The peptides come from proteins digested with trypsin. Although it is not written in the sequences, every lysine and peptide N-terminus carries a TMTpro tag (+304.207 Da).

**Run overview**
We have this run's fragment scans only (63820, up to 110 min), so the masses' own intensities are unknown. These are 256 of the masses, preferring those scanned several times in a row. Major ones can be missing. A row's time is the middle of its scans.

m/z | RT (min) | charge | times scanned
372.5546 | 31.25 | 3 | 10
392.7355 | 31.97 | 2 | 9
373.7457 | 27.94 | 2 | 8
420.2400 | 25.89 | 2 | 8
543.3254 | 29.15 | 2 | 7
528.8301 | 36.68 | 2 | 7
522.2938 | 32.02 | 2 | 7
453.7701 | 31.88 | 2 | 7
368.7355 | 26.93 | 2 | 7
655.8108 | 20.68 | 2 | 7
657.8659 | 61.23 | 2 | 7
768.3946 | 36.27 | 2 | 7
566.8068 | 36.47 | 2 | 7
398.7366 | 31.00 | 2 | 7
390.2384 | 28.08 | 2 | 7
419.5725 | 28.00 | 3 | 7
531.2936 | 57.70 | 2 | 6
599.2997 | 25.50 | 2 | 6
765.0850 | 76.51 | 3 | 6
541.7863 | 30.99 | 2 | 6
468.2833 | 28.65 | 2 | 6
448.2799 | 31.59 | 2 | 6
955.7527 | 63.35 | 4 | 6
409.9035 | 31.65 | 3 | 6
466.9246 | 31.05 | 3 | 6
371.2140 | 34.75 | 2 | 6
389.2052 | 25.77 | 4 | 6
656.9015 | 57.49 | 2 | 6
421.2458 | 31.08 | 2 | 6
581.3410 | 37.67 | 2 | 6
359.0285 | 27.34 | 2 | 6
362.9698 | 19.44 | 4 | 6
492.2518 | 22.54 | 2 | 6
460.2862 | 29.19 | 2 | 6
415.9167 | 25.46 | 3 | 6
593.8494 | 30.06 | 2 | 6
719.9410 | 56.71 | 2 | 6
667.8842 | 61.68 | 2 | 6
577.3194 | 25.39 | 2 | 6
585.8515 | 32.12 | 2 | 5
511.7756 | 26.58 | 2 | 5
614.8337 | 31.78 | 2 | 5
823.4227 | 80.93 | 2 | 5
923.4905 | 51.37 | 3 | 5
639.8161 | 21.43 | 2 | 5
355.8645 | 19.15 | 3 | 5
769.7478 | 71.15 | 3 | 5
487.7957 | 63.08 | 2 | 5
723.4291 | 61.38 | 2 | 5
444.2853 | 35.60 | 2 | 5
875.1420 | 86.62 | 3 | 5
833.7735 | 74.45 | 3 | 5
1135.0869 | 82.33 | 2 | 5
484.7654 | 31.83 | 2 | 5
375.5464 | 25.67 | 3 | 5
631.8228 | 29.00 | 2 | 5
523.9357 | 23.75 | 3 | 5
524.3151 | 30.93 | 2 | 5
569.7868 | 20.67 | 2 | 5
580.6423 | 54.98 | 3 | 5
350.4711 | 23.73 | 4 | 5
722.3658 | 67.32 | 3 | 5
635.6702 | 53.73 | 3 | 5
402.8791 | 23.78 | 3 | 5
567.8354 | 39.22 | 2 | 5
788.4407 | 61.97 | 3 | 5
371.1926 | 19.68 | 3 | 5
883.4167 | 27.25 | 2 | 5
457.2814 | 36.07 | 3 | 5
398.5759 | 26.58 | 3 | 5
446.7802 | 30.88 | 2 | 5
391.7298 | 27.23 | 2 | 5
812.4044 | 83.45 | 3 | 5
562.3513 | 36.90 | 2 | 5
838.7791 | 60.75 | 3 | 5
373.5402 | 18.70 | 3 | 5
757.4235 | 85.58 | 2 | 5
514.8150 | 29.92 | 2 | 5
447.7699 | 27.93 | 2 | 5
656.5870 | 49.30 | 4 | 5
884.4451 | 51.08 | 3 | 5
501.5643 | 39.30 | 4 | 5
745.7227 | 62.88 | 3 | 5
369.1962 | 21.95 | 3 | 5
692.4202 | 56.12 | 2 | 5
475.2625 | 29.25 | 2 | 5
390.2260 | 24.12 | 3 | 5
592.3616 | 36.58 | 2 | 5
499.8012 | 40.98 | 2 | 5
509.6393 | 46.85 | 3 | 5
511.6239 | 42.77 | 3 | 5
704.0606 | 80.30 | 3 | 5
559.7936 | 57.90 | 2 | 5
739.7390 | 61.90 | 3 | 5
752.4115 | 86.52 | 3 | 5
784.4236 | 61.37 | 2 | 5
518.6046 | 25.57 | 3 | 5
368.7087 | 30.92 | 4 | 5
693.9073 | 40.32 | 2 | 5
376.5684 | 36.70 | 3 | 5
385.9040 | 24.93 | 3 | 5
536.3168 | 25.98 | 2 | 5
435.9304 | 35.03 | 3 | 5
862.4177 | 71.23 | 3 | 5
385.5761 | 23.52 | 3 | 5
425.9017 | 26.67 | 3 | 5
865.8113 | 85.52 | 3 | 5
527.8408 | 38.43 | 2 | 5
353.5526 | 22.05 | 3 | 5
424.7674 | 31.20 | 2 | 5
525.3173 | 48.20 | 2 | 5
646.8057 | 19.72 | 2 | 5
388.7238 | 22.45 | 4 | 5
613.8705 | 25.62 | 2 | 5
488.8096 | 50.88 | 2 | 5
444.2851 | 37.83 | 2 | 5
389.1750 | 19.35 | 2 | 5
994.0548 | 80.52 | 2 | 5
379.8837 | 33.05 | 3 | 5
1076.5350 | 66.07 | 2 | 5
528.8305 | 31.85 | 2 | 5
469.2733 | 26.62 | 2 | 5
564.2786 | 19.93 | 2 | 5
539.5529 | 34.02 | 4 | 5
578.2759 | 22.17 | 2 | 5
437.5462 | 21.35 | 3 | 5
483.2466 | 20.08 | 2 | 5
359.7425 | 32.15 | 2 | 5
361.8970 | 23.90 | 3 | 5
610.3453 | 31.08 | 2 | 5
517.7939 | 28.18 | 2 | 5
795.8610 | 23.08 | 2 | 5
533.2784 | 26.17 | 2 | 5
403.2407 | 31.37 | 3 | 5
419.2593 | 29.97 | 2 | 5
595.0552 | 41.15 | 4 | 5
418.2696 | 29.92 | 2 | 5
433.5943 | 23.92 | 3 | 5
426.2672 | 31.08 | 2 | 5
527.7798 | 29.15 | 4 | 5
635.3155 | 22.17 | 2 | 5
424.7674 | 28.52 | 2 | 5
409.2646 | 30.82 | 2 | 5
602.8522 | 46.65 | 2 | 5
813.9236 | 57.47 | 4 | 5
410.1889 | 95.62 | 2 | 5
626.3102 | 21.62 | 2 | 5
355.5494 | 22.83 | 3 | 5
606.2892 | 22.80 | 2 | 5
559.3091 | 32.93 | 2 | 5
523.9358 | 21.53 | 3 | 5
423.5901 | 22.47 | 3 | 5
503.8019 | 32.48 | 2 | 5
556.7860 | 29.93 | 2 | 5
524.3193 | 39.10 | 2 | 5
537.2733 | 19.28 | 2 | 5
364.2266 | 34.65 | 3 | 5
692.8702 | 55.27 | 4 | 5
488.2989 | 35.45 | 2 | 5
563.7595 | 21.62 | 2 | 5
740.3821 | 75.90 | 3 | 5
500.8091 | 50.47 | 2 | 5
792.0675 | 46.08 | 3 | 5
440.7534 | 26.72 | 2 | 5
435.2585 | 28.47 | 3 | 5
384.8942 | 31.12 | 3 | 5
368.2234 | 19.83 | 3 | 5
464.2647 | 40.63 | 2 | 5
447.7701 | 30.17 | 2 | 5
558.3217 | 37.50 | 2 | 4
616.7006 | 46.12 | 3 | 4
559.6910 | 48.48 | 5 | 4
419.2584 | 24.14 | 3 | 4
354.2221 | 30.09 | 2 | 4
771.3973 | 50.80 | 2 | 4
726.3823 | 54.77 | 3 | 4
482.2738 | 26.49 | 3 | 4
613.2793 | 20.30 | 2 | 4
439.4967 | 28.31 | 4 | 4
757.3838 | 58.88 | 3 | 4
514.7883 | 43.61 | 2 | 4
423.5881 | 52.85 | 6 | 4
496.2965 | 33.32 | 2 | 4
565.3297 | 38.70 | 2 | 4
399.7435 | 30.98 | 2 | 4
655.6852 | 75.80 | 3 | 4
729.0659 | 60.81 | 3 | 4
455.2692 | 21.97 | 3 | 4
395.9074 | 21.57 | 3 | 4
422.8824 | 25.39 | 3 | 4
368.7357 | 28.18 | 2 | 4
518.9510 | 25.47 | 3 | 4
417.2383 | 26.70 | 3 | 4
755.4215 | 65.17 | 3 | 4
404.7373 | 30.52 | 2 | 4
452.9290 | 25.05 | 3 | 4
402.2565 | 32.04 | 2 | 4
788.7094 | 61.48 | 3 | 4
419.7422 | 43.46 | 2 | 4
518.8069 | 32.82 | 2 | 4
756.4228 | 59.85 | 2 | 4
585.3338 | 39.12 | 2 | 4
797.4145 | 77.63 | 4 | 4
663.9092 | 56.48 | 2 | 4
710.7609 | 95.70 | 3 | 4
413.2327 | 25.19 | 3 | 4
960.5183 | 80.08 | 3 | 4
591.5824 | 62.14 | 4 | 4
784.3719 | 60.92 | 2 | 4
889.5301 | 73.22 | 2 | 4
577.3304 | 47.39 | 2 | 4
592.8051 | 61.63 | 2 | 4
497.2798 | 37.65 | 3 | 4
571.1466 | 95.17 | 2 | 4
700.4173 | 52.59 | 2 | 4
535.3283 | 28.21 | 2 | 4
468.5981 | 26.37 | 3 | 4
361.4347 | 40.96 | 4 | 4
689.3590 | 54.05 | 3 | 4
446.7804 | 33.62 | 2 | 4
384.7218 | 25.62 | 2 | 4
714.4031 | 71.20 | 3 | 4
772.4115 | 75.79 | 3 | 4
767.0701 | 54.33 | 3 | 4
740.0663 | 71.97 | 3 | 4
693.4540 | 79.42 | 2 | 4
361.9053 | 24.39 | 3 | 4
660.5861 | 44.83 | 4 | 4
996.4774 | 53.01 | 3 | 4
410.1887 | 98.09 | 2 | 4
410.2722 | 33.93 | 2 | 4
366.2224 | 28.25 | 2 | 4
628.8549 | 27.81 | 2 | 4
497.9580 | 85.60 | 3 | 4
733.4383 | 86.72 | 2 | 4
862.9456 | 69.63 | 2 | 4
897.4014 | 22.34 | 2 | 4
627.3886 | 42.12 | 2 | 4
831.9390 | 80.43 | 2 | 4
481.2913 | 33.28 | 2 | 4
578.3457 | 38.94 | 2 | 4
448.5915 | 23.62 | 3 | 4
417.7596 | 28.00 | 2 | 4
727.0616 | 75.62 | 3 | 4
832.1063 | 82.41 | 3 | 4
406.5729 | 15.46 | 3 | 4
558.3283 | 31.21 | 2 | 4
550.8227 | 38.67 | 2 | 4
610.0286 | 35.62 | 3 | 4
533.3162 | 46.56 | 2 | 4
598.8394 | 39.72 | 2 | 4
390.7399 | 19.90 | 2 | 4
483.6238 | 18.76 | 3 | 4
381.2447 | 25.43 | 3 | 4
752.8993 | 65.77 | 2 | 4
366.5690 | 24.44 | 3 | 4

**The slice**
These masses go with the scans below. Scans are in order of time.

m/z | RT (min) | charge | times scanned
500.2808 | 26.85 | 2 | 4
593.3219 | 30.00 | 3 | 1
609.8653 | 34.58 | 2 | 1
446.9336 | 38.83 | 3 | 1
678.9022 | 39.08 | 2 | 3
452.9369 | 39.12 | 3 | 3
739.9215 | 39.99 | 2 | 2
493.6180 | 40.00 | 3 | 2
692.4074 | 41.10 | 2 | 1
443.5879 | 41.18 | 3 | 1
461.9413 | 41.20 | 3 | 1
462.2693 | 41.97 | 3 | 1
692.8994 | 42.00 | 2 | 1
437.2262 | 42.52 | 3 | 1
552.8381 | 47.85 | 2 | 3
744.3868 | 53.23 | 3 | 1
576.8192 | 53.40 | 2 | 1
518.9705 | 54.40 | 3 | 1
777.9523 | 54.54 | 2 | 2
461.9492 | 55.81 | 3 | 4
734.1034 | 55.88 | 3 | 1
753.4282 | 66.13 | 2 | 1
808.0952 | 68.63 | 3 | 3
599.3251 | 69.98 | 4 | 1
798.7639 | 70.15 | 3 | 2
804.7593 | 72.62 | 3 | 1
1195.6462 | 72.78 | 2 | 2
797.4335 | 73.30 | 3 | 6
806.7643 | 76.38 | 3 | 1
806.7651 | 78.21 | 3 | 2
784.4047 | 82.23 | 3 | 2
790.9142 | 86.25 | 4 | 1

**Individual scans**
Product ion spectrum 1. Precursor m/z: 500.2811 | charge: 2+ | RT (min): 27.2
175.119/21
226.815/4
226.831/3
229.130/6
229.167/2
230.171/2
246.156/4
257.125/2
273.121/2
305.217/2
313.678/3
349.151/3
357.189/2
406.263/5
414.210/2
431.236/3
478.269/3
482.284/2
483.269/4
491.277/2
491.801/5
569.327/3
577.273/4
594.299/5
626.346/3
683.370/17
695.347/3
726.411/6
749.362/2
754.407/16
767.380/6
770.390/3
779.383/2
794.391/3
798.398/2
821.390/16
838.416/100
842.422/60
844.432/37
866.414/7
Fragment assignments: 175.119: y1+, 246.156: y2+, 431.236: y5+, 594.299: y6+, 406.263: b1+, 569.327: b2+, 626.346: b3+, 683.370: b4+, 754.407: b5+, 229.130: y2-NH3+, 357.189: y4-NH3+, 414.210: y5-NH3+, 577.273: y6-NH3+, 726.411: a5+, 491.277: precursor-H2O++, 257.125: internal GGAA, 349.151: internal YGGA, 305.217: whole tag
Possible peptides:
  TYGGAAR [0.99]

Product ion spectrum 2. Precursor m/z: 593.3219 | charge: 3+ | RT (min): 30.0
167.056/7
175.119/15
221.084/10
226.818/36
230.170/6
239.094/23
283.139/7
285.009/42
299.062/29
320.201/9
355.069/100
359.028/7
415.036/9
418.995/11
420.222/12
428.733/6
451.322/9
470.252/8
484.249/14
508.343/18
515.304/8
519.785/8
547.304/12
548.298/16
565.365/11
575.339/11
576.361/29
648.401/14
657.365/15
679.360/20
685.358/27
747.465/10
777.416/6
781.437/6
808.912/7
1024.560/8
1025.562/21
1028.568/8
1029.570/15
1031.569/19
Fragment assignments: 451.322: y1+, 565.365: y2+, 547.304: y7++, 548.298: b2+, 685.358: b3+, 420.222: b5++, 484.249: b6++, 648.401: y3-CH4SO+, 747.465: y4-CH4SO+, 515.304: y7-CH4SO++, 657.365: a3+
Possible peptides:
  ENHPGQVM[Oxidation]NK [0.99]

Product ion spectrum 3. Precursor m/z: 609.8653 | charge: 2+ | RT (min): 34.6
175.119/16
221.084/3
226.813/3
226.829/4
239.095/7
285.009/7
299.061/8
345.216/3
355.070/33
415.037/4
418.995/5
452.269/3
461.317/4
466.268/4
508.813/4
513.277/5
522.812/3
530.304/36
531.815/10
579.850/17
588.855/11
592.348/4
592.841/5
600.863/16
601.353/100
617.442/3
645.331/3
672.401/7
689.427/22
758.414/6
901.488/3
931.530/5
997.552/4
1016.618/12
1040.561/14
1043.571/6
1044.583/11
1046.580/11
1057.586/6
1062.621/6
Fragment assignments: 175.119: y1+, 530.304: y4+, 645.331: y5+, 758.414: y6+, 461.317: b1+, 689.427: b3+, 931.530: b5+, 466.268: b5++, 522.812: b6++, 513.277: y4-NH3+, 672.401: b3-NH3+, 600.863: precursor-H2O++, 601.353: precursor-NH3++
Possible peptides:
  RIDNQLR [0.95]

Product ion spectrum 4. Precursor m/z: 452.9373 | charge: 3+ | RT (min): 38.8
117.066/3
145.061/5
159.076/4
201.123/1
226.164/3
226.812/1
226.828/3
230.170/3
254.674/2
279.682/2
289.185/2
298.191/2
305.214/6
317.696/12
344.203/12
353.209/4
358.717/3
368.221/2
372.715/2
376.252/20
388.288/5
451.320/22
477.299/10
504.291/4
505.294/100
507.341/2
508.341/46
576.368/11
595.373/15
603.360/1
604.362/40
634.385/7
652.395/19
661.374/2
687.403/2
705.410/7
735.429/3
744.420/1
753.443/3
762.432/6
Fragment assignments: 451.320: y1+, 226.164: y1++, 508.341: y2+, 254.674: y2++, 595.373: y3+, 298.191: y3++, 652.395: y4+, 753.443: y5+, 376.252: b1+, 505.294: b2+, 604.362: b3+, 705.410: b4+, 762.432: b5+, 289.185: y3-H2O++, 634.385: y4-H2O+, 317.696: y4-H2O++, 735.429: y5-H2O+, 368.221: y5-H2O++, 687.403: b4-H2O+, 744.420: b5-H2O+, 477.299: a2+, 576.368: a3+, 117.066: internal GS-CO, 145.061: internal GS, 159.076: internal TG, 201.123: internal VT, 305.214: whole tag
Possible peptides:
  AEVTGSGK [0.99]

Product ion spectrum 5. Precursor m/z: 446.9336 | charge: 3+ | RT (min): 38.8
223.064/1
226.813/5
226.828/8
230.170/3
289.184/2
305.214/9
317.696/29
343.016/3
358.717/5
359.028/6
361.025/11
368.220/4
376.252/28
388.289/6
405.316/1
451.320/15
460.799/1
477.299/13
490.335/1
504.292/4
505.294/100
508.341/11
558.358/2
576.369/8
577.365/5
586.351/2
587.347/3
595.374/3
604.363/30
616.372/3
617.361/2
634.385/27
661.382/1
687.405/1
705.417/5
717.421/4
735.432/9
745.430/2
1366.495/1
Compared with scan 4, this peptide measures about 18.01 Da lighter. Recurring here: that scan's b1+, b2+, b3+, b4+, y1+ and y2+. Moved by the same mass, divided by the ion's charge: that scan's y3+ to 577.365, y3++ to 289.184, y4+ to 634.385, y5+ to 735.432.
Fragment assignments: 451.320: y1+, 508.341: y2+, 577.365: y3+, 289.184: y3++, 634.385: y4+, 317.696: y4++, 735.432: y5+, 368.220: y5++, 376.252: b1+, 505.294: b2+, 604.363: b3+, 705.417: b4+, 616.372: y4-H2O+, 617.361: y4-NH3+, 717.421: y5-H2O+, 586.351: b3-H2O+, 687.405: b4-H2O+, 477.299: a2+, 576.369: a3+, 305.214: whole tag
Possible peptides:
  AEVTGS[Dehydrated]GK [0.90]

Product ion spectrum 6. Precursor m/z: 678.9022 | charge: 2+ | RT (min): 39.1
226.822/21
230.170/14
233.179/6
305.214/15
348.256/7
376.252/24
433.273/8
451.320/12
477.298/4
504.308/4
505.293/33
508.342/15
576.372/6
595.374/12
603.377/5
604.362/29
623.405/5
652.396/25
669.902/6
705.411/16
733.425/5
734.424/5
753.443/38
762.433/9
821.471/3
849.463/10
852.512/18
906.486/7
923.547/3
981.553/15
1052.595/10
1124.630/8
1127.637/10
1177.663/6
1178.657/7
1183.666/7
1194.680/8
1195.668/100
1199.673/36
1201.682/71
Same neutral mass as scan 4, in a different charge state and at about the same time. The peaks in common include that scan's b3+, b4+, b5+, y1+, y2+, y3+, y4+ and y5+.
Fragment assignments: 451.320: y1+, 508.342: y2+, 595.374: y3+, 652.396: y4+, 753.443: y5+, 852.512: y6+, 981.553: y7+, 376.252: b1+, 505.293: b2+, 604.362: b3+, 705.411: b4+, 762.433: b5+, 849.463: b6+, 906.486: b7+, 348.256: a1+, 477.298: a2+, 576.372: a3+, 821.471: a6+, 669.902: precursor-H2O++, 305.214: whole tag
Possible peptides:
  AEVTGSGK [0.99]

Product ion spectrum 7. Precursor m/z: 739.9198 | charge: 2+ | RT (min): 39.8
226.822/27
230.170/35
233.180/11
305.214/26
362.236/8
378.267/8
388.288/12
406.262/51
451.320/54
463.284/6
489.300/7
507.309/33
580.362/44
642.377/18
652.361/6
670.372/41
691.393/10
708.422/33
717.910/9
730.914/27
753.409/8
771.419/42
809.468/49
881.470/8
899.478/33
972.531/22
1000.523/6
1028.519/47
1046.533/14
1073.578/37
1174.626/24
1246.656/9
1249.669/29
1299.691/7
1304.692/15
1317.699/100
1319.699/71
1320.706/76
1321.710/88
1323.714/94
Fragment assignments: 451.320: y1+, 580.362: y2+, 708.422: y3+, 809.468: y4+, 972.531: y5+, 1073.578: y6+, 406.262: b1+, 507.309: b2+, 670.372: b3+, 771.419: b4+, 899.478: b5+, 1028.519: b6+, 691.393: y3-NH3+, 489.300: b2-H2O+, 652.361: b3-H2O+, 753.409: b4-H2O+, 881.470: b5-H2O+, 378.267: a1+, 642.377: a3+, 1000.523: a6+, 730.914: precursor-H2O++, 305.214: whole tag
Possible peptides:
  TTYTQEK [0.99]

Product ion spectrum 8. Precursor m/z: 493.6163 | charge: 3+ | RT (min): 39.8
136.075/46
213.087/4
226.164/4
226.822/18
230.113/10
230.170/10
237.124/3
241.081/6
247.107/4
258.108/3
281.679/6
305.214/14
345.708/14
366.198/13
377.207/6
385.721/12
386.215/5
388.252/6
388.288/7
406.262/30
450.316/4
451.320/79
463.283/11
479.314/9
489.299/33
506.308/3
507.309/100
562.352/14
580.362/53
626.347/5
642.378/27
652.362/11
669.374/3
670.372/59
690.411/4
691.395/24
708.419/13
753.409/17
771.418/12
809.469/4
Same neutral mass as scan 7, at another charge and at about the same time. The peaks in common include that scan's b1+, b2+, b3+, b4+, y1+, y2+, y3+ and y4+.
Fragment assignments: 451.320: y1+, 226.164: y1++, 580.362: y2+, 708.419: y3+, 809.469: y4+, 406.262: b1+, 507.309: b2+, 670.372: b3+, 771.418: b4+, 562.352: y2-H2O+, 281.679: y2-H2O++, 690.411: y3-H2O+, 691.395: y3-NH3+, 345.708: y3-H2O++, 489.299: b2-H2O+, 652.362: b3-H2O+, 753.409: b4-H2O+, 479.314: a2+, 642.378: a3+, 230.113: internal TQ, 258.108: internal QE, 136.075: imm(Y), 305.214: whole tag
Possible peptides:
  TTYTQEK [0.99]

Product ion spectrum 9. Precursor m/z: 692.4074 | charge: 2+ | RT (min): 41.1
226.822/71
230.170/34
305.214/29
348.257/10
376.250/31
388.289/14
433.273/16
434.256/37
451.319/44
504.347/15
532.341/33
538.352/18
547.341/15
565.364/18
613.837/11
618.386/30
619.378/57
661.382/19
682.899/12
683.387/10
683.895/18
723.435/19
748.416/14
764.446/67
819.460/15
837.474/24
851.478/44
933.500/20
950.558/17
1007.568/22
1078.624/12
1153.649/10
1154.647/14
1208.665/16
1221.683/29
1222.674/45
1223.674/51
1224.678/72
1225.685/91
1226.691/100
Fragment assignments: 451.319: y1+, 565.364: y2+, 723.435: y4+, 837.474: y5+, 950.558: y6+, 434.256: b1+, 547.341: b2+, 661.382: b3+, 748.416: b4+, 819.460: b5+, 933.500: b6+, 618.386: y3-H2O+, 619.378: y3-NH3+, 683.895: precursor-NH3++, 305.214: whole tag
Possible peptides:
  ELNSANK [0.99]

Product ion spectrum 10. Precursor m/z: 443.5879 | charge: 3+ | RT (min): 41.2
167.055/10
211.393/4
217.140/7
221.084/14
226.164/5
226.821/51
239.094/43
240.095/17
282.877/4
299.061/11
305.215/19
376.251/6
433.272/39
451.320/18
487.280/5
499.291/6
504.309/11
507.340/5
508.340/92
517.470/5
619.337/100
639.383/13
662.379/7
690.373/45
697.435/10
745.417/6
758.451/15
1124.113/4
Fragment assignments: 451.320: y1+, 226.164: y1++, 508.340: y2+, 639.383: y3+, 433.272: b1+, 504.309: b2+, 619.337: b3+, 690.373: b4+, 487.280: b2-NH3+, 662.379: a4+, 305.215: whole tag
Possible peptides:
  QADAMGK [0.99]

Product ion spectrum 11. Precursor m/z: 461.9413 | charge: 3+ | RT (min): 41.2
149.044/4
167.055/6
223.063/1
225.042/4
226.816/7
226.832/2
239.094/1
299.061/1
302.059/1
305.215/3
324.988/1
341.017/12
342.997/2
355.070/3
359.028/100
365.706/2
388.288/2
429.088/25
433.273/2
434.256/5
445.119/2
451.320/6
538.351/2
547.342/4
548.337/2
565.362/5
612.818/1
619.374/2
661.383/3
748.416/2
Same neutral mass as scan 9, at another charge and at about the same time. Recurring here: that scan's b1+, b2+, b3+, b4+, y1+ and y2+.
Fragment assignments: 451.320: y1+, 565.362: y2+, 434.256: b1+, 547.342: b2+, 661.383: b3+, 748.416: b4+, 548.337: y2-NH3+, 619.374: y3-NH3+, 305.215: whole tag
Possible peptides:
  ELNSANK [0.90]

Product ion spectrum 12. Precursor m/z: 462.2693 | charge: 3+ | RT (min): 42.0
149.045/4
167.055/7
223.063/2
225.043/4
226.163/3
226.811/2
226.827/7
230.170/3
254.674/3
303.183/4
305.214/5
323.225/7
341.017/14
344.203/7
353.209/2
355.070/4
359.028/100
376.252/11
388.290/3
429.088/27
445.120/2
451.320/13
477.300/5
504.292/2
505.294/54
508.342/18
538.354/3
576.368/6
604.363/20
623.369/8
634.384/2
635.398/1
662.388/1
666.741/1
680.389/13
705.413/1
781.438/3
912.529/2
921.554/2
Relative to scan 4, the neutral mass is about 28.00 Da heavier. Recurring here: scan 4's b1+, b2+, b3+, b4+, y1+, y1++, y2+ and y2++. Shifted by that mass: that scan's y3+ to 623.369, y4+ to 680.389, y5+ to 781.438.
Fragment assignments: 451.320: y1+, 226.163: y1++, 508.342: y2+, 254.674: y2++, 623.369: y3+, 680.389: y4+, 781.438: y5+, 376.252: b1+, 505.294: b2+, 604.363: b3+, 705.413: b4+, 303.183: y3-H2O++, 477.300: a2+, 576.368: a3+, 305.214: whole tag
Possible peptides:
  AEVTGS[Formyl]GK [0.90]

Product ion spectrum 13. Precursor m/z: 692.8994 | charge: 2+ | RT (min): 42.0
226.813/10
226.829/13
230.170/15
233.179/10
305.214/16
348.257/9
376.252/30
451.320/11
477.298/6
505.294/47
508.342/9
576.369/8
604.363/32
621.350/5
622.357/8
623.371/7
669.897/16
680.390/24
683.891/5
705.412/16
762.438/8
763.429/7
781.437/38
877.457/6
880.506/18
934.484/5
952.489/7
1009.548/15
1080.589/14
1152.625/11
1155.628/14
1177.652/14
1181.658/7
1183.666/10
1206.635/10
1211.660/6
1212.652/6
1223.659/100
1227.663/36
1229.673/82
The same neutral mass as scan 12, in a different charge state and at about the same time. The peaks in common include scan 12's b2+, b3+, b4+, y1+, y2+, y3+, y4+ and y5+.
Fragment assignments: 451.320: y1+, 508.342: y2+, 623.371: y3+, 680.390: y4+, 781.437: y5+, 880.506: y6+, 1009.548: y7+, 376.252: b1+, 505.294: b2+, 604.363: b3+, 705.412: b4+, 762.438: b5+, 877.457: b6+, 934.484: b7+, 763.429: y5-H2O+, 348.257: a1+, 477.298: a2+, 576.369: a3+, 683.891: precursor-H2O++, 305.214: whole tag
Possible peptides:
  AEVTGS[Formyl]GK [0.90]

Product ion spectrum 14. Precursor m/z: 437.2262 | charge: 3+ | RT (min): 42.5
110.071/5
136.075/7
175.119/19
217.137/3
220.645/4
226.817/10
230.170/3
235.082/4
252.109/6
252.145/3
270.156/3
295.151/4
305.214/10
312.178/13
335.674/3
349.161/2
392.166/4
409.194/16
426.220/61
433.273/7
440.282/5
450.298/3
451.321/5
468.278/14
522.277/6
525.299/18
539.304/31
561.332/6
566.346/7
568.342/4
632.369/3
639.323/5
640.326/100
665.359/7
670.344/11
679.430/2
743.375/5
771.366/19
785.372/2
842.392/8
Fragment assignments: 175.119: y1+, 312.178: y2+, 426.220: y3+, 539.304: y4+, 270.156: y4++, 670.344: y5+, 335.674: y5++, 785.372: y6+, 842.392: y7+, 468.278: b1+, 525.299: b2+, 640.326: b3+, 771.366: b4+, 295.151: y2-NH3+, 409.194: y3-NH3+, 522.277: y4-NH3+, 440.282: a1+, 743.375: a4+, 252.109: internal NH, 110.071: imm(H), 136.075: imm(Y), 305.214: whole tag
Possible peptides:
  YGDMINHR [0.99]

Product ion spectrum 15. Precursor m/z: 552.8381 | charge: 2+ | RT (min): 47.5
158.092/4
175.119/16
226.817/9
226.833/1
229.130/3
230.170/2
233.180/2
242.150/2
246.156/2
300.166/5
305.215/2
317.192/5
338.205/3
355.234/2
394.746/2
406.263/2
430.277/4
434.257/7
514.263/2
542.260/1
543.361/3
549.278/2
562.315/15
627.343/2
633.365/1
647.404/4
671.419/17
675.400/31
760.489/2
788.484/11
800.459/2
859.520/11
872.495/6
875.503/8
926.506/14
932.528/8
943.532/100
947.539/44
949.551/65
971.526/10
Fragment assignments: 175.119: y1+, 246.156: y2+, 317.192: y3+, 430.277: y4+, 543.361: y5+, 671.419: y6+, 434.257: b1+, 562.315: b2+, 675.400: b3+, 788.484: b4+, 859.520: b5+, 158.092: y1-NH3+, 229.130: y2-NH3+, 300.166: y3-NH3+, 406.263: a1+, 647.404: a3+, 760.489: a4+, 355.234: internal QLL, 305.215: whole tag
Possible peptides:
  EQLLAAR [0.65]
  EQLIAAR [0.35]
Leucine and isoleucine cannot be told apart here.

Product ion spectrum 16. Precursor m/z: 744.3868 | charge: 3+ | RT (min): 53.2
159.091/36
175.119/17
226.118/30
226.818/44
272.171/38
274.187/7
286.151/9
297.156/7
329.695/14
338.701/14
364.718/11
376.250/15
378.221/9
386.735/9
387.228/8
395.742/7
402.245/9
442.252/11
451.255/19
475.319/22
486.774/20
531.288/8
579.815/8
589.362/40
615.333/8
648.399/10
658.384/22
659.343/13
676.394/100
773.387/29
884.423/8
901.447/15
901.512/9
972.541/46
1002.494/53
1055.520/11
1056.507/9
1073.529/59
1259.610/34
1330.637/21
Fragment assignments: 175.119: y1+, 274.187: y2+, 402.245: y3+, 531.288: y4+, 659.343: y5+, 773.387: y6+, 901.447: y7+, 1002.494: y8+, 1073.529: y9+, 1259.610: y10+, 1330.637: y11+, 376.250: b1+, 475.319: b2+, 589.362: b3+, 676.394: b4+, 901.512: b6+, 972.541: b7+, 884.423: y7-NH3+, 1055.520: y9-H2O+, 1056.507: y9-NH3+, 658.384: b4-H2O+, 648.399: a4+, 226.118: internal PQ, 297.156: internal PQA, 159.091: imm(W)
Possible peptides:
  AVNSPQAWATQNQEQVR [0.99]

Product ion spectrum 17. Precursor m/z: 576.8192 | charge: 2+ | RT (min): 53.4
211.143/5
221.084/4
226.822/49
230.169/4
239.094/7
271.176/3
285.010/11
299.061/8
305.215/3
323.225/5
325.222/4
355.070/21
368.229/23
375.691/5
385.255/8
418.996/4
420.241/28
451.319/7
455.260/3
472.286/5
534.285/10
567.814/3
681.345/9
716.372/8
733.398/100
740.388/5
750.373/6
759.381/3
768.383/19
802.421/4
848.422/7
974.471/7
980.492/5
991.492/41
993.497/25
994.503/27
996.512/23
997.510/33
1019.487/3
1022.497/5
Fragment assignments: 385.255: y3+, 472.286: y4+, 733.398: y6+, 420.241: b1+, 534.285: b2+, 681.345: b3+, 768.383: b4+, 271.176: y2-NH3+, 368.229: y3-NH3+, 455.260: y4-NH3+, 716.372: y6-NH3+, 750.373: b4-H2O+, 740.388: a4+, 567.814: precursor-H2O++, 211.143: internal PL, 305.215: whole tag
Possible peptides:
  N[Deamidated]NFSPLR [0.95]

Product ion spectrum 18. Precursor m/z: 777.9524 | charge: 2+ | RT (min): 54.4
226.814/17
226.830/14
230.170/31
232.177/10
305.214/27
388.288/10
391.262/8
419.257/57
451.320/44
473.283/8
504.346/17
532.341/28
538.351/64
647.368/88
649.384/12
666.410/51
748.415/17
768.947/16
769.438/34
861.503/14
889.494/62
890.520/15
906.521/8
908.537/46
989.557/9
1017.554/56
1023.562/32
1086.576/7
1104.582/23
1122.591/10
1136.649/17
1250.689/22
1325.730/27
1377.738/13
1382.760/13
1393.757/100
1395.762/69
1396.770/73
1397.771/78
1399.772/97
Fragment assignments: 451.320: y1+, 538.351: y2+, 666.410: y3+, 908.537: y5+, 1023.562: y6+, 1136.649: y7+, 419.257: b1+, 532.341: b2+, 647.368: b3+, 889.494: b5+, 1017.554: b6+, 1104.582: b7+, 649.384: y3-NH3+, 890.520: y5-H2O+, 1086.576: b7-H2O+, 391.262: a1+, 504.346: a2+, 861.503: a5+, 989.557: a6+, 768.947: precursor-H2O++, 769.438: precursor-NH3++, 305.214: whole tag
Possible peptides:
  NIDELQSK [0.99]

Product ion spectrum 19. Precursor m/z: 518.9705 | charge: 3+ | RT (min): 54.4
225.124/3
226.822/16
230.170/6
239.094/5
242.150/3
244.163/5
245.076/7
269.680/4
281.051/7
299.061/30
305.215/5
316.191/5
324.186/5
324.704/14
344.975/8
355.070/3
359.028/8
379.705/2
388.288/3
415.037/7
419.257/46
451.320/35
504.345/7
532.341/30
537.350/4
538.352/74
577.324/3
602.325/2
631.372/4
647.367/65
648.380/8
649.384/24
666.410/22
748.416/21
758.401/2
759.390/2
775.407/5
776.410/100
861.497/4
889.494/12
Same neutral mass as scan 18, at another charge and at about the same time. The peaks in common include that scan's b1+, b2+, b3+, b5+, y1+, y2+ and y3+.
Fragment assignments: 451.320: y1+, 538.352: y2+, 269.680: y2++, 666.410: y3+, 419.257: b1+, 532.341: b2+, 647.367: b3+, 776.410: b4+, 889.494: b5+, 649.384: y3-NH3+, 324.704: y3-H2O++, 758.401: b4-H2O+, 759.390: b4-NH3+, 504.345: a2+, 748.416: a4+, 861.497: a5+, 242.150: internal LQ, 245.076: internal DE, 305.215: whole tag
Possible peptides:
  NIDELQSK [0.99]

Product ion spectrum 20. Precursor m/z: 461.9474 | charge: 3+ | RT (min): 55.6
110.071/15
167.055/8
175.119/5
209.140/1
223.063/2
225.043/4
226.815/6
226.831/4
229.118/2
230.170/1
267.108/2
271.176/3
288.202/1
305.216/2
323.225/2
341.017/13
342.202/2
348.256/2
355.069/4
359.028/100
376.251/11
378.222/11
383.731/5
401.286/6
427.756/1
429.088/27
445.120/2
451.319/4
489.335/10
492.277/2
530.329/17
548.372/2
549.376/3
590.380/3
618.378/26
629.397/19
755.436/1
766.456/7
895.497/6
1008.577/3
Fragment assignments: 175.119: y1+, 288.202: y2+, 401.286: y3+, 530.329: y4+, 629.397: y5+, 766.456: y6+, 383.731: y6++, 895.497: y7+, 1008.577: y8+, 376.251: b1+, 489.335: b2+, 618.378: b3+, 755.436: b4+, 378.222: b4++, 427.756: b5++, 492.277: b6++, 271.176: y2-NH3+, 348.256: a1+, 590.380: a3+, 229.118: internal VE, 267.108: internal EH, 342.202: internal VEI, 110.071: imm(H), 305.216: whole tag
Possible peptides:
  AIEHVEIIR [0.99]

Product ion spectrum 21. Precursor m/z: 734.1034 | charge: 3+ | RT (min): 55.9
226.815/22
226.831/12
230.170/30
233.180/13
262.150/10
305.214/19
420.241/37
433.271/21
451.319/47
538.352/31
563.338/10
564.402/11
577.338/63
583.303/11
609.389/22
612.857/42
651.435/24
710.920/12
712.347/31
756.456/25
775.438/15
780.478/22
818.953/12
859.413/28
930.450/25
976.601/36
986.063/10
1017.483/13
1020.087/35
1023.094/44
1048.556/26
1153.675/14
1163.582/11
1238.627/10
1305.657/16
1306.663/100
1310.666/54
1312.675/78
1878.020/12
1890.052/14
Fragment assignments: 451.319: y1+, 564.402: y2+, 651.435: y3+, 780.478: y4+, 976.601: y6+, 1153.675: b5+, 577.338: b5++, 612.857: b6++, 710.920: b8++, 775.438: b9++, 818.953: b10++, 305.214: whole tag
Possible peptides:
  SEKAEAPVESLK [0.99]
Apparently also in the isolation window: DYEFASK [z=2] - 538.352: y2+, 583.303: b2+, 609.389: y3+, 712.347: b3+, 756.456: y4+, 859.413: b4+, 930.450: b5+, 1017.483: b6+, 1048.556: y6+

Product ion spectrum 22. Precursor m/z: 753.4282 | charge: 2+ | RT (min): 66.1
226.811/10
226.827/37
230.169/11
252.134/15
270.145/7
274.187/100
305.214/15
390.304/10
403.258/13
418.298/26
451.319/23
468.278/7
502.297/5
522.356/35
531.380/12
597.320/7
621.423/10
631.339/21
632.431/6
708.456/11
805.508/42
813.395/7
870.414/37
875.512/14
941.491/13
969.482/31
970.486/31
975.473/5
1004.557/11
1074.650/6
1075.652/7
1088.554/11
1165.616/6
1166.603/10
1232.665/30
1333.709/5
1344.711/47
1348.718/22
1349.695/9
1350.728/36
Fragment assignments: 274.187: y2+, 502.297: y4+, 631.339: y5+, 975.473: y8+, 1088.554: y9+, 418.298: b1+, 531.380: b2+, 632.431: b3+, 875.512: b5+, 1004.557: b6+, 1232.665: b8+, 390.304: a1+, 305.214: whole tag
Possible peptides:
  ILTQDEIDVR [0.99]

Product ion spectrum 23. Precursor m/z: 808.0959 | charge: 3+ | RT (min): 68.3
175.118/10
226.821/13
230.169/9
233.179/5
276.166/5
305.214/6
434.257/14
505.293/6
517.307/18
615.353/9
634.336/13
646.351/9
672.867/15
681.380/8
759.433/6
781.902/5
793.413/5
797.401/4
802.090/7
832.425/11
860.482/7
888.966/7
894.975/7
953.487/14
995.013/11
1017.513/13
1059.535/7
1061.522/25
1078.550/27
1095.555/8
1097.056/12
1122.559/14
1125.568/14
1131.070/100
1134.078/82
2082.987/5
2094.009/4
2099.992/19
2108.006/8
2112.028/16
Fragment assignments: 175.118: y1+, 276.166: y2+, 517.307: y4+, 646.351: y5+, 759.433: y6+, 860.482: y7+, 1078.550: y8+, 894.975: y11++, 995.013: y13++, 434.257: b1+, 505.293: b2+, 634.336: b3+, 797.401: b4+, 615.353: b5++, 672.867: b6++, 781.902: b7++, 832.425: b8++, 888.966: b9++, 953.487: b10++, 1017.513: b11++, 1061.522: y8-NH3+, 802.090: precursor-H2O+++, 305.214: whole tag
Possible peptides:
  EAEYKDW[Dioxidation]TIEQITR [0.90]

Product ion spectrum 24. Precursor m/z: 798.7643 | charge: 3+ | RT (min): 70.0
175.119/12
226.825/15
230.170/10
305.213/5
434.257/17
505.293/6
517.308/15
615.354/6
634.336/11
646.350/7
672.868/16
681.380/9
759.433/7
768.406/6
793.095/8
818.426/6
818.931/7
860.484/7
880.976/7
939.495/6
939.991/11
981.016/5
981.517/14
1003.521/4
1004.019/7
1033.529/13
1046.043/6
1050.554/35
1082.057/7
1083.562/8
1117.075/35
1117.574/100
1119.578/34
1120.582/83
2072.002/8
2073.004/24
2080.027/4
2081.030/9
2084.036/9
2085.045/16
Against scan 23, this peptide measures about 27.99 Da lighter. Shared peaks include that scan's b3+, b5++, b6++, y1+, y4+, y5+, y6+ and y7+. Shifted by that mass, divided by the ion's charge: scan 23's b8++ to 818.426, b10++ to 939.495, b11++ to 1003.521, y8+ to 1050.554, y11++ to 880.976.
Fragment assignments: 175.119: y1+, 517.308: y4+, 646.350: y5+, 759.433: y6+, 860.484: y7+, 1050.554: y8+, 880.976: y11++, 981.016: y13++, 434.257: b1+, 505.293: b2+, 634.336: b3+, 615.354: b5++, 672.868: b6++, 818.426: b8++, 939.495: b10++, 1003.521: b11++, 1033.529: y8-NH3+, 793.095: precursor-NH3+++, 305.213: whole tag, 818.931: b8++ iso1, 939.991: b10++ iso1, 1004.019: b11++ iso1
Possible peptides:
  EAEYKDW[Trp->Kynurenin]TIEQITR [0.90]

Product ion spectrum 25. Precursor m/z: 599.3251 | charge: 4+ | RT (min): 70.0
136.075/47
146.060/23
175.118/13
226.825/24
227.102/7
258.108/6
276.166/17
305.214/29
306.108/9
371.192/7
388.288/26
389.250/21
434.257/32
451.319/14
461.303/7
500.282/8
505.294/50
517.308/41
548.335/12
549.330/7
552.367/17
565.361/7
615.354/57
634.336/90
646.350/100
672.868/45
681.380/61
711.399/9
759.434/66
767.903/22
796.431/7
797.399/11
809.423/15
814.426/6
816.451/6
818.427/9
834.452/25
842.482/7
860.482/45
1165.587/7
Same neutral mass as scan 24, at another charge and at about the same time. Recurring here: that scan's b5++, b6++, b8++, y1+, y4+, y5+, y6+ and y7+.
Fragment assignments: 175.118: y1+, 276.166: y2+, 389.250: y3+, 517.308: y4+, 646.350: y5+, 759.434: y6+, 860.482: y7+, 1165.587: y9+, 434.257: b1+, 505.294: b2+, 634.336: b3+, 797.399: b4+, 615.354: b5++, 672.868: b6++, 767.903: b7++, 818.427: b8++, 500.282: y4-NH3+, 809.423: b8-H2O++, 258.108: internal EQ, 306.108: internal DW[Trp->Kynurenin], 371.192: internal IEQ, 548.335: internal KD, 711.399: internal YKD, 136.075: imm(Y), 305.214: whole tag
Possible peptides:
  EAEYKDW[Trp->Kynurenin]TIEQITR [0.90]

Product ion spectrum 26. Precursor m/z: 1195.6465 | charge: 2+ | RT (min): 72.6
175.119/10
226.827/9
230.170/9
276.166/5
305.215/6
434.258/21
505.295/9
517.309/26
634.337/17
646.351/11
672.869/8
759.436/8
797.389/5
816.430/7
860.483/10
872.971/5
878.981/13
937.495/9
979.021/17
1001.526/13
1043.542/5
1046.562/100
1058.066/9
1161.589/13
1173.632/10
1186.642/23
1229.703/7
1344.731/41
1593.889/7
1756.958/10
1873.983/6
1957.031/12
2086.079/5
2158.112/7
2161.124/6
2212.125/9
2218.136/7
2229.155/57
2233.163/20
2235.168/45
Relative to scan 24, the neutral mass is about 3.99 Da lighter. The peaks in common include scan 24's b1+, b2+, b3+, y1+, y4+, y5+, y6+ and y7+. Shifted by that mass, divided by the ion's charge: scan 24's b8++ to 816.430, b10++ to 937.495, b11++ to 1001.526, y8+ to 1046.562, y11++ to 878.981.
Fragment assignments: 175.119: y1+, 276.166: y2+, 517.309: y4+, 646.351: y5+, 759.436: y6+, 860.483: y7+, 1046.562: y8+, 1161.589: y9+, 1593.889: y10+, 1756.958: y11+, 878.981: y11++, 1957.031: y13+, 979.021: y13++, 434.258: b1+, 505.295: b2+, 634.337: b3+, 1229.703: b5+, 1344.731: b6+, 816.430: b8++, 872.971: b9++, 1873.983: b10+, 937.495: b10++, 1001.526: b11++, 1058.066: b12++, 1186.642: precursor-H2O++, 305.215: whole tag
Possible peptides:
  EAEYKDWTIEQITR [0.99]

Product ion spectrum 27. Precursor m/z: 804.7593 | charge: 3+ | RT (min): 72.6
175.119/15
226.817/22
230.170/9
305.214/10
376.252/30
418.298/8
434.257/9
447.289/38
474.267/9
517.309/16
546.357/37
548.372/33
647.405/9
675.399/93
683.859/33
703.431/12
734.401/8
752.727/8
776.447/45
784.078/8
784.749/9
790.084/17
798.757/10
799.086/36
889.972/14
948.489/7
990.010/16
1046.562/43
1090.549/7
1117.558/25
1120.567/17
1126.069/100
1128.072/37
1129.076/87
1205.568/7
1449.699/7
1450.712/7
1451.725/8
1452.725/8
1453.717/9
Fragment assignments: 175.119: y1+, 517.309: y4+, 1046.562: y8+, 889.972: y11++, 990.010: y13++, 434.257: b1+, 683.859: b6++, 948.489: b10++, 798.757: precursor-H2O+++, 799.086: precursor-NH3+++, 305.214: whole tag
Possible peptides:
  EAEYKDWTIEQITR and a sodium ion in place of a proton (+21.982 Da), position not fixed by the fragments [0.40]
  other [0.60]

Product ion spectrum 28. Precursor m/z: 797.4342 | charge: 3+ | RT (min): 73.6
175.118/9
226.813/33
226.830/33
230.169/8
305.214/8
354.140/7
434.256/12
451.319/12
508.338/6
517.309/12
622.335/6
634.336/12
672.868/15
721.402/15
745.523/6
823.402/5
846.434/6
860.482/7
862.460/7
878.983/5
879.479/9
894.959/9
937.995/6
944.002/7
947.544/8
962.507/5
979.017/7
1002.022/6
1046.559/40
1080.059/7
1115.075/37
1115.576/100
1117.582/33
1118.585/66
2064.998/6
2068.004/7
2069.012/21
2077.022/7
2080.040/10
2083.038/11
Same neutral mass as scan 26, in a different charge state. Recurring here: scan 26's b1+, b3+, y1+, y4+, y7+, y8+, y11++ and y13++.
Fragment assignments: 175.118: y1+, 517.309: y4+, 860.482: y7+, 1046.559: y8+, 878.983: y11++, 979.017: y13++, 434.256: b1+, 634.336: b3+, 672.868: b6++, 305.214: whole tag, 879.479: y11++ iso1
Possible peptides:
  EAEYKDWTIEQITR [0.90]

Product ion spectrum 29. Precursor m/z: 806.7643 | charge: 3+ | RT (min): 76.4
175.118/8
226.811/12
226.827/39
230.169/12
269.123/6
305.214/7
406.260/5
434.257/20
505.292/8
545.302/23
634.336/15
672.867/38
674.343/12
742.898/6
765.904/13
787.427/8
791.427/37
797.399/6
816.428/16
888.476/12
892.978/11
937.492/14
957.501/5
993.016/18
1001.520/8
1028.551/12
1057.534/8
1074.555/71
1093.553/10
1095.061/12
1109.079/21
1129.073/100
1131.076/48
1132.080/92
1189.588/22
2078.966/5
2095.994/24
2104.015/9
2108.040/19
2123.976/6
Relative to scan 28, this peptide measures about 27.99 Da heavier. Recurring here: scan 28's b1+, b3+, b6++ and y1+. Shifted by that mass, divided by the ion's charge: that scan's y4+ to 545.302, y7+ to 888.476, y8+ to 1074.555, y11++ to 892.978, y13++ to 993.016.
Fragment assignments: 175.118: y1+, 545.302: y4+, 674.343: y5+, 787.427: y6+, 888.476: y7+, 1074.555: y8+, 1189.588: y9+, 892.978: y11++, 957.501: y12++, 993.016: y13++, 434.257: b1+, 505.292: b2+, 634.336: b3+, 797.399: b4+, 672.867: b6++, 765.904: b7++, 816.428: b8++, 937.492: b10++, 1001.520: b11++, 1057.534: y8-NH3+, 406.260: a1+, 305.214: whole tag
Possible peptides:
  EAEYKDWTIEQIT[Formyl]R [0.85]
  other [0.15]

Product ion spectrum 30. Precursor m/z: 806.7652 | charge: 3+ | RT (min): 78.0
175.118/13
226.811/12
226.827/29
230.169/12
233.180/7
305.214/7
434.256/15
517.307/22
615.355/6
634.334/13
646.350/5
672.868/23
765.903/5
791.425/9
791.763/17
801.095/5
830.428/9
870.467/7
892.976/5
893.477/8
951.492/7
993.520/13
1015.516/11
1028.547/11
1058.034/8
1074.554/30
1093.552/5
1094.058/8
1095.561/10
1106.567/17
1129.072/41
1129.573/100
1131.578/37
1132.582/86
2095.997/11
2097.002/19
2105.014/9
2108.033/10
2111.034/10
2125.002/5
The same precursor as scan 29, but 2 min later. A modification may sit on another residue here, which would move the fragments between the two sites. The peaks in common include that scan's b1+, b3+, b6++, b7++, y1+, y8+ and y11++.
Fragment assignments: 175.118: y1+, 517.307: y4+, 646.350: y5+, 1074.554: y8+, 892.976: y11++, 434.256: b1+, 634.334: b3+, 615.355: b5++, 672.868: b6++, 765.903: b7++, 830.428: b8++, 951.492: b10++, 1015.516: b11++, 870.467: y7-H2O+, 801.095: precursor-NH3+++, 305.214: whole tag, 893.477: y11++ iso1
Possible peptides:
  EAEYKDWT[Formyl]IEQITR [0.90]

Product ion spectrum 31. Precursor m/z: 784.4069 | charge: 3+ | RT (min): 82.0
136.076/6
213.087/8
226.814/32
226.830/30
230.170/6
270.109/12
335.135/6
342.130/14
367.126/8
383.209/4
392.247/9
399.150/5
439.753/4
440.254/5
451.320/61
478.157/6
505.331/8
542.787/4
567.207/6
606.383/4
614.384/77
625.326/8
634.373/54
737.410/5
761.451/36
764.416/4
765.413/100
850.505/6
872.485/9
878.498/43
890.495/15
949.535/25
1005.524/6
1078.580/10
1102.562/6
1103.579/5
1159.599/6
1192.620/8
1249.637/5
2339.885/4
Fragment assignments: 451.320: y1+, 614.384: y2+, 761.451: y3+, 890.495: y4+, 1005.524: y5+, 1159.599: y7+, 392.247: b1+, 505.331: b2+, 634.373: b3+, 765.413: b4+, 878.498: b5+, 949.535: b6+, 1078.580: b7+, 1192.620: b8+, 1249.637: b9+, 872.485: y4-H2O+, 542.787: y6-H2O++, 606.383: a3+, 850.505: a5+, 213.087: internal PD, 270.109: internal GPD, 342.130: internal PDE, 399.150: internal GPDE, 136.076: imm(Y)
Possible peptides:
  SLEMIAENGPDEFYK [0.99]

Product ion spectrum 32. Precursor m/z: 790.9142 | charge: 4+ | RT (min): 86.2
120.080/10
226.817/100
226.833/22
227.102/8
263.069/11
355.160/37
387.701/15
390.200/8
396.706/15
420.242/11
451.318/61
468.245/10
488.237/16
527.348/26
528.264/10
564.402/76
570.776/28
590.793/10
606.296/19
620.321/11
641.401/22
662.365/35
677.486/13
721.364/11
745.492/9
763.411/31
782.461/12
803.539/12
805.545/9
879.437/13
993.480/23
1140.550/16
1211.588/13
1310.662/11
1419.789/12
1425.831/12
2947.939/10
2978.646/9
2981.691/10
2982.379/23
Fragment assignments: 451.318: y1+, 564.402: y2+, 677.486: y3+, 805.545: y4+, 620.321: b3+, 721.364: b4+, 879.437: b6+, 993.480: b7+, 1140.550: b8+, 1211.588: b9+, 1310.662: b10+, 355.160: internal PEQ, 390.200: internal IFE, 468.245: internal PEQI, 120.080: imm(F)
Possible peptides:
  EADTASNFAVDM[Oxidation]IFEPAPEQIIK [0.99]

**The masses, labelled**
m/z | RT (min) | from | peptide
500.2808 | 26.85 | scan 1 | TYGGAAR
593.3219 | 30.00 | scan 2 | ENHPGQVM[Oxidation]NK
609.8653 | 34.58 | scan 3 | RIDNQLR
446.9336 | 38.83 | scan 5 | AEVTGS[Dehydrated]GK
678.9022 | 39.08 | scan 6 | AEVTGSGK
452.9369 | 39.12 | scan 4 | AEVTGSGK
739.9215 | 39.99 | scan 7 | TTYTQEK
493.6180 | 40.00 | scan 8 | TTYTQEK
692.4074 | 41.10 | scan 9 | ELNSANK
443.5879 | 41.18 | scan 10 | QADAMGK
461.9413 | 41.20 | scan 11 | ELNSANK
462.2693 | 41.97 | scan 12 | AEVTGS[Formyl]GK
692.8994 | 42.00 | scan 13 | AEVTGS[Formyl]GK
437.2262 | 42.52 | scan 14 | YGDMINHR
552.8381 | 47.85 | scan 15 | EQLLAAR (I or L uncertain)
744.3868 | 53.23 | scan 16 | AVNSPQAWATQNQEQVR
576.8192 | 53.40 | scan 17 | N[Deamidated]NFSPLR
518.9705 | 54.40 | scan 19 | NIDELQSK
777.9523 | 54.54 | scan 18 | NIDELQSK
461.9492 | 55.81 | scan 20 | AIEHVEIIR
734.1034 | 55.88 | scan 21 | SEKAEAPVESLK
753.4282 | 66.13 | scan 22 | ILTQDEIDVR
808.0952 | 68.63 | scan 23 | EAEYKDW[Dioxidation]TIEQITR
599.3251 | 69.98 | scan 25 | EAEYKDW[Trp->Kynurenin]TIEQITR
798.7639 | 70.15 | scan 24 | EAEYKDW[Trp->Kynurenin]TIEQITR
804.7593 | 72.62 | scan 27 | EAEYKDWTIEQITR and a sodium ion in place of a proton (+21.982 Da), position not fixed by the fragments (only a guess)
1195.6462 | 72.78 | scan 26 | EAEYKDWTIEQITR
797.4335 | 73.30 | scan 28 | EAEYKDWTIEQITR
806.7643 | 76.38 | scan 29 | EAEYKDWTIEQIT[Formyl]R
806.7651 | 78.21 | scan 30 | EAEYKDWT[Formyl]IEQITR
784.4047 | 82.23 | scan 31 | SLEMIAENGPDEFYK
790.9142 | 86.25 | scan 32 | EADTASNFAVDM[Oxidation]IFEPAPEQIIK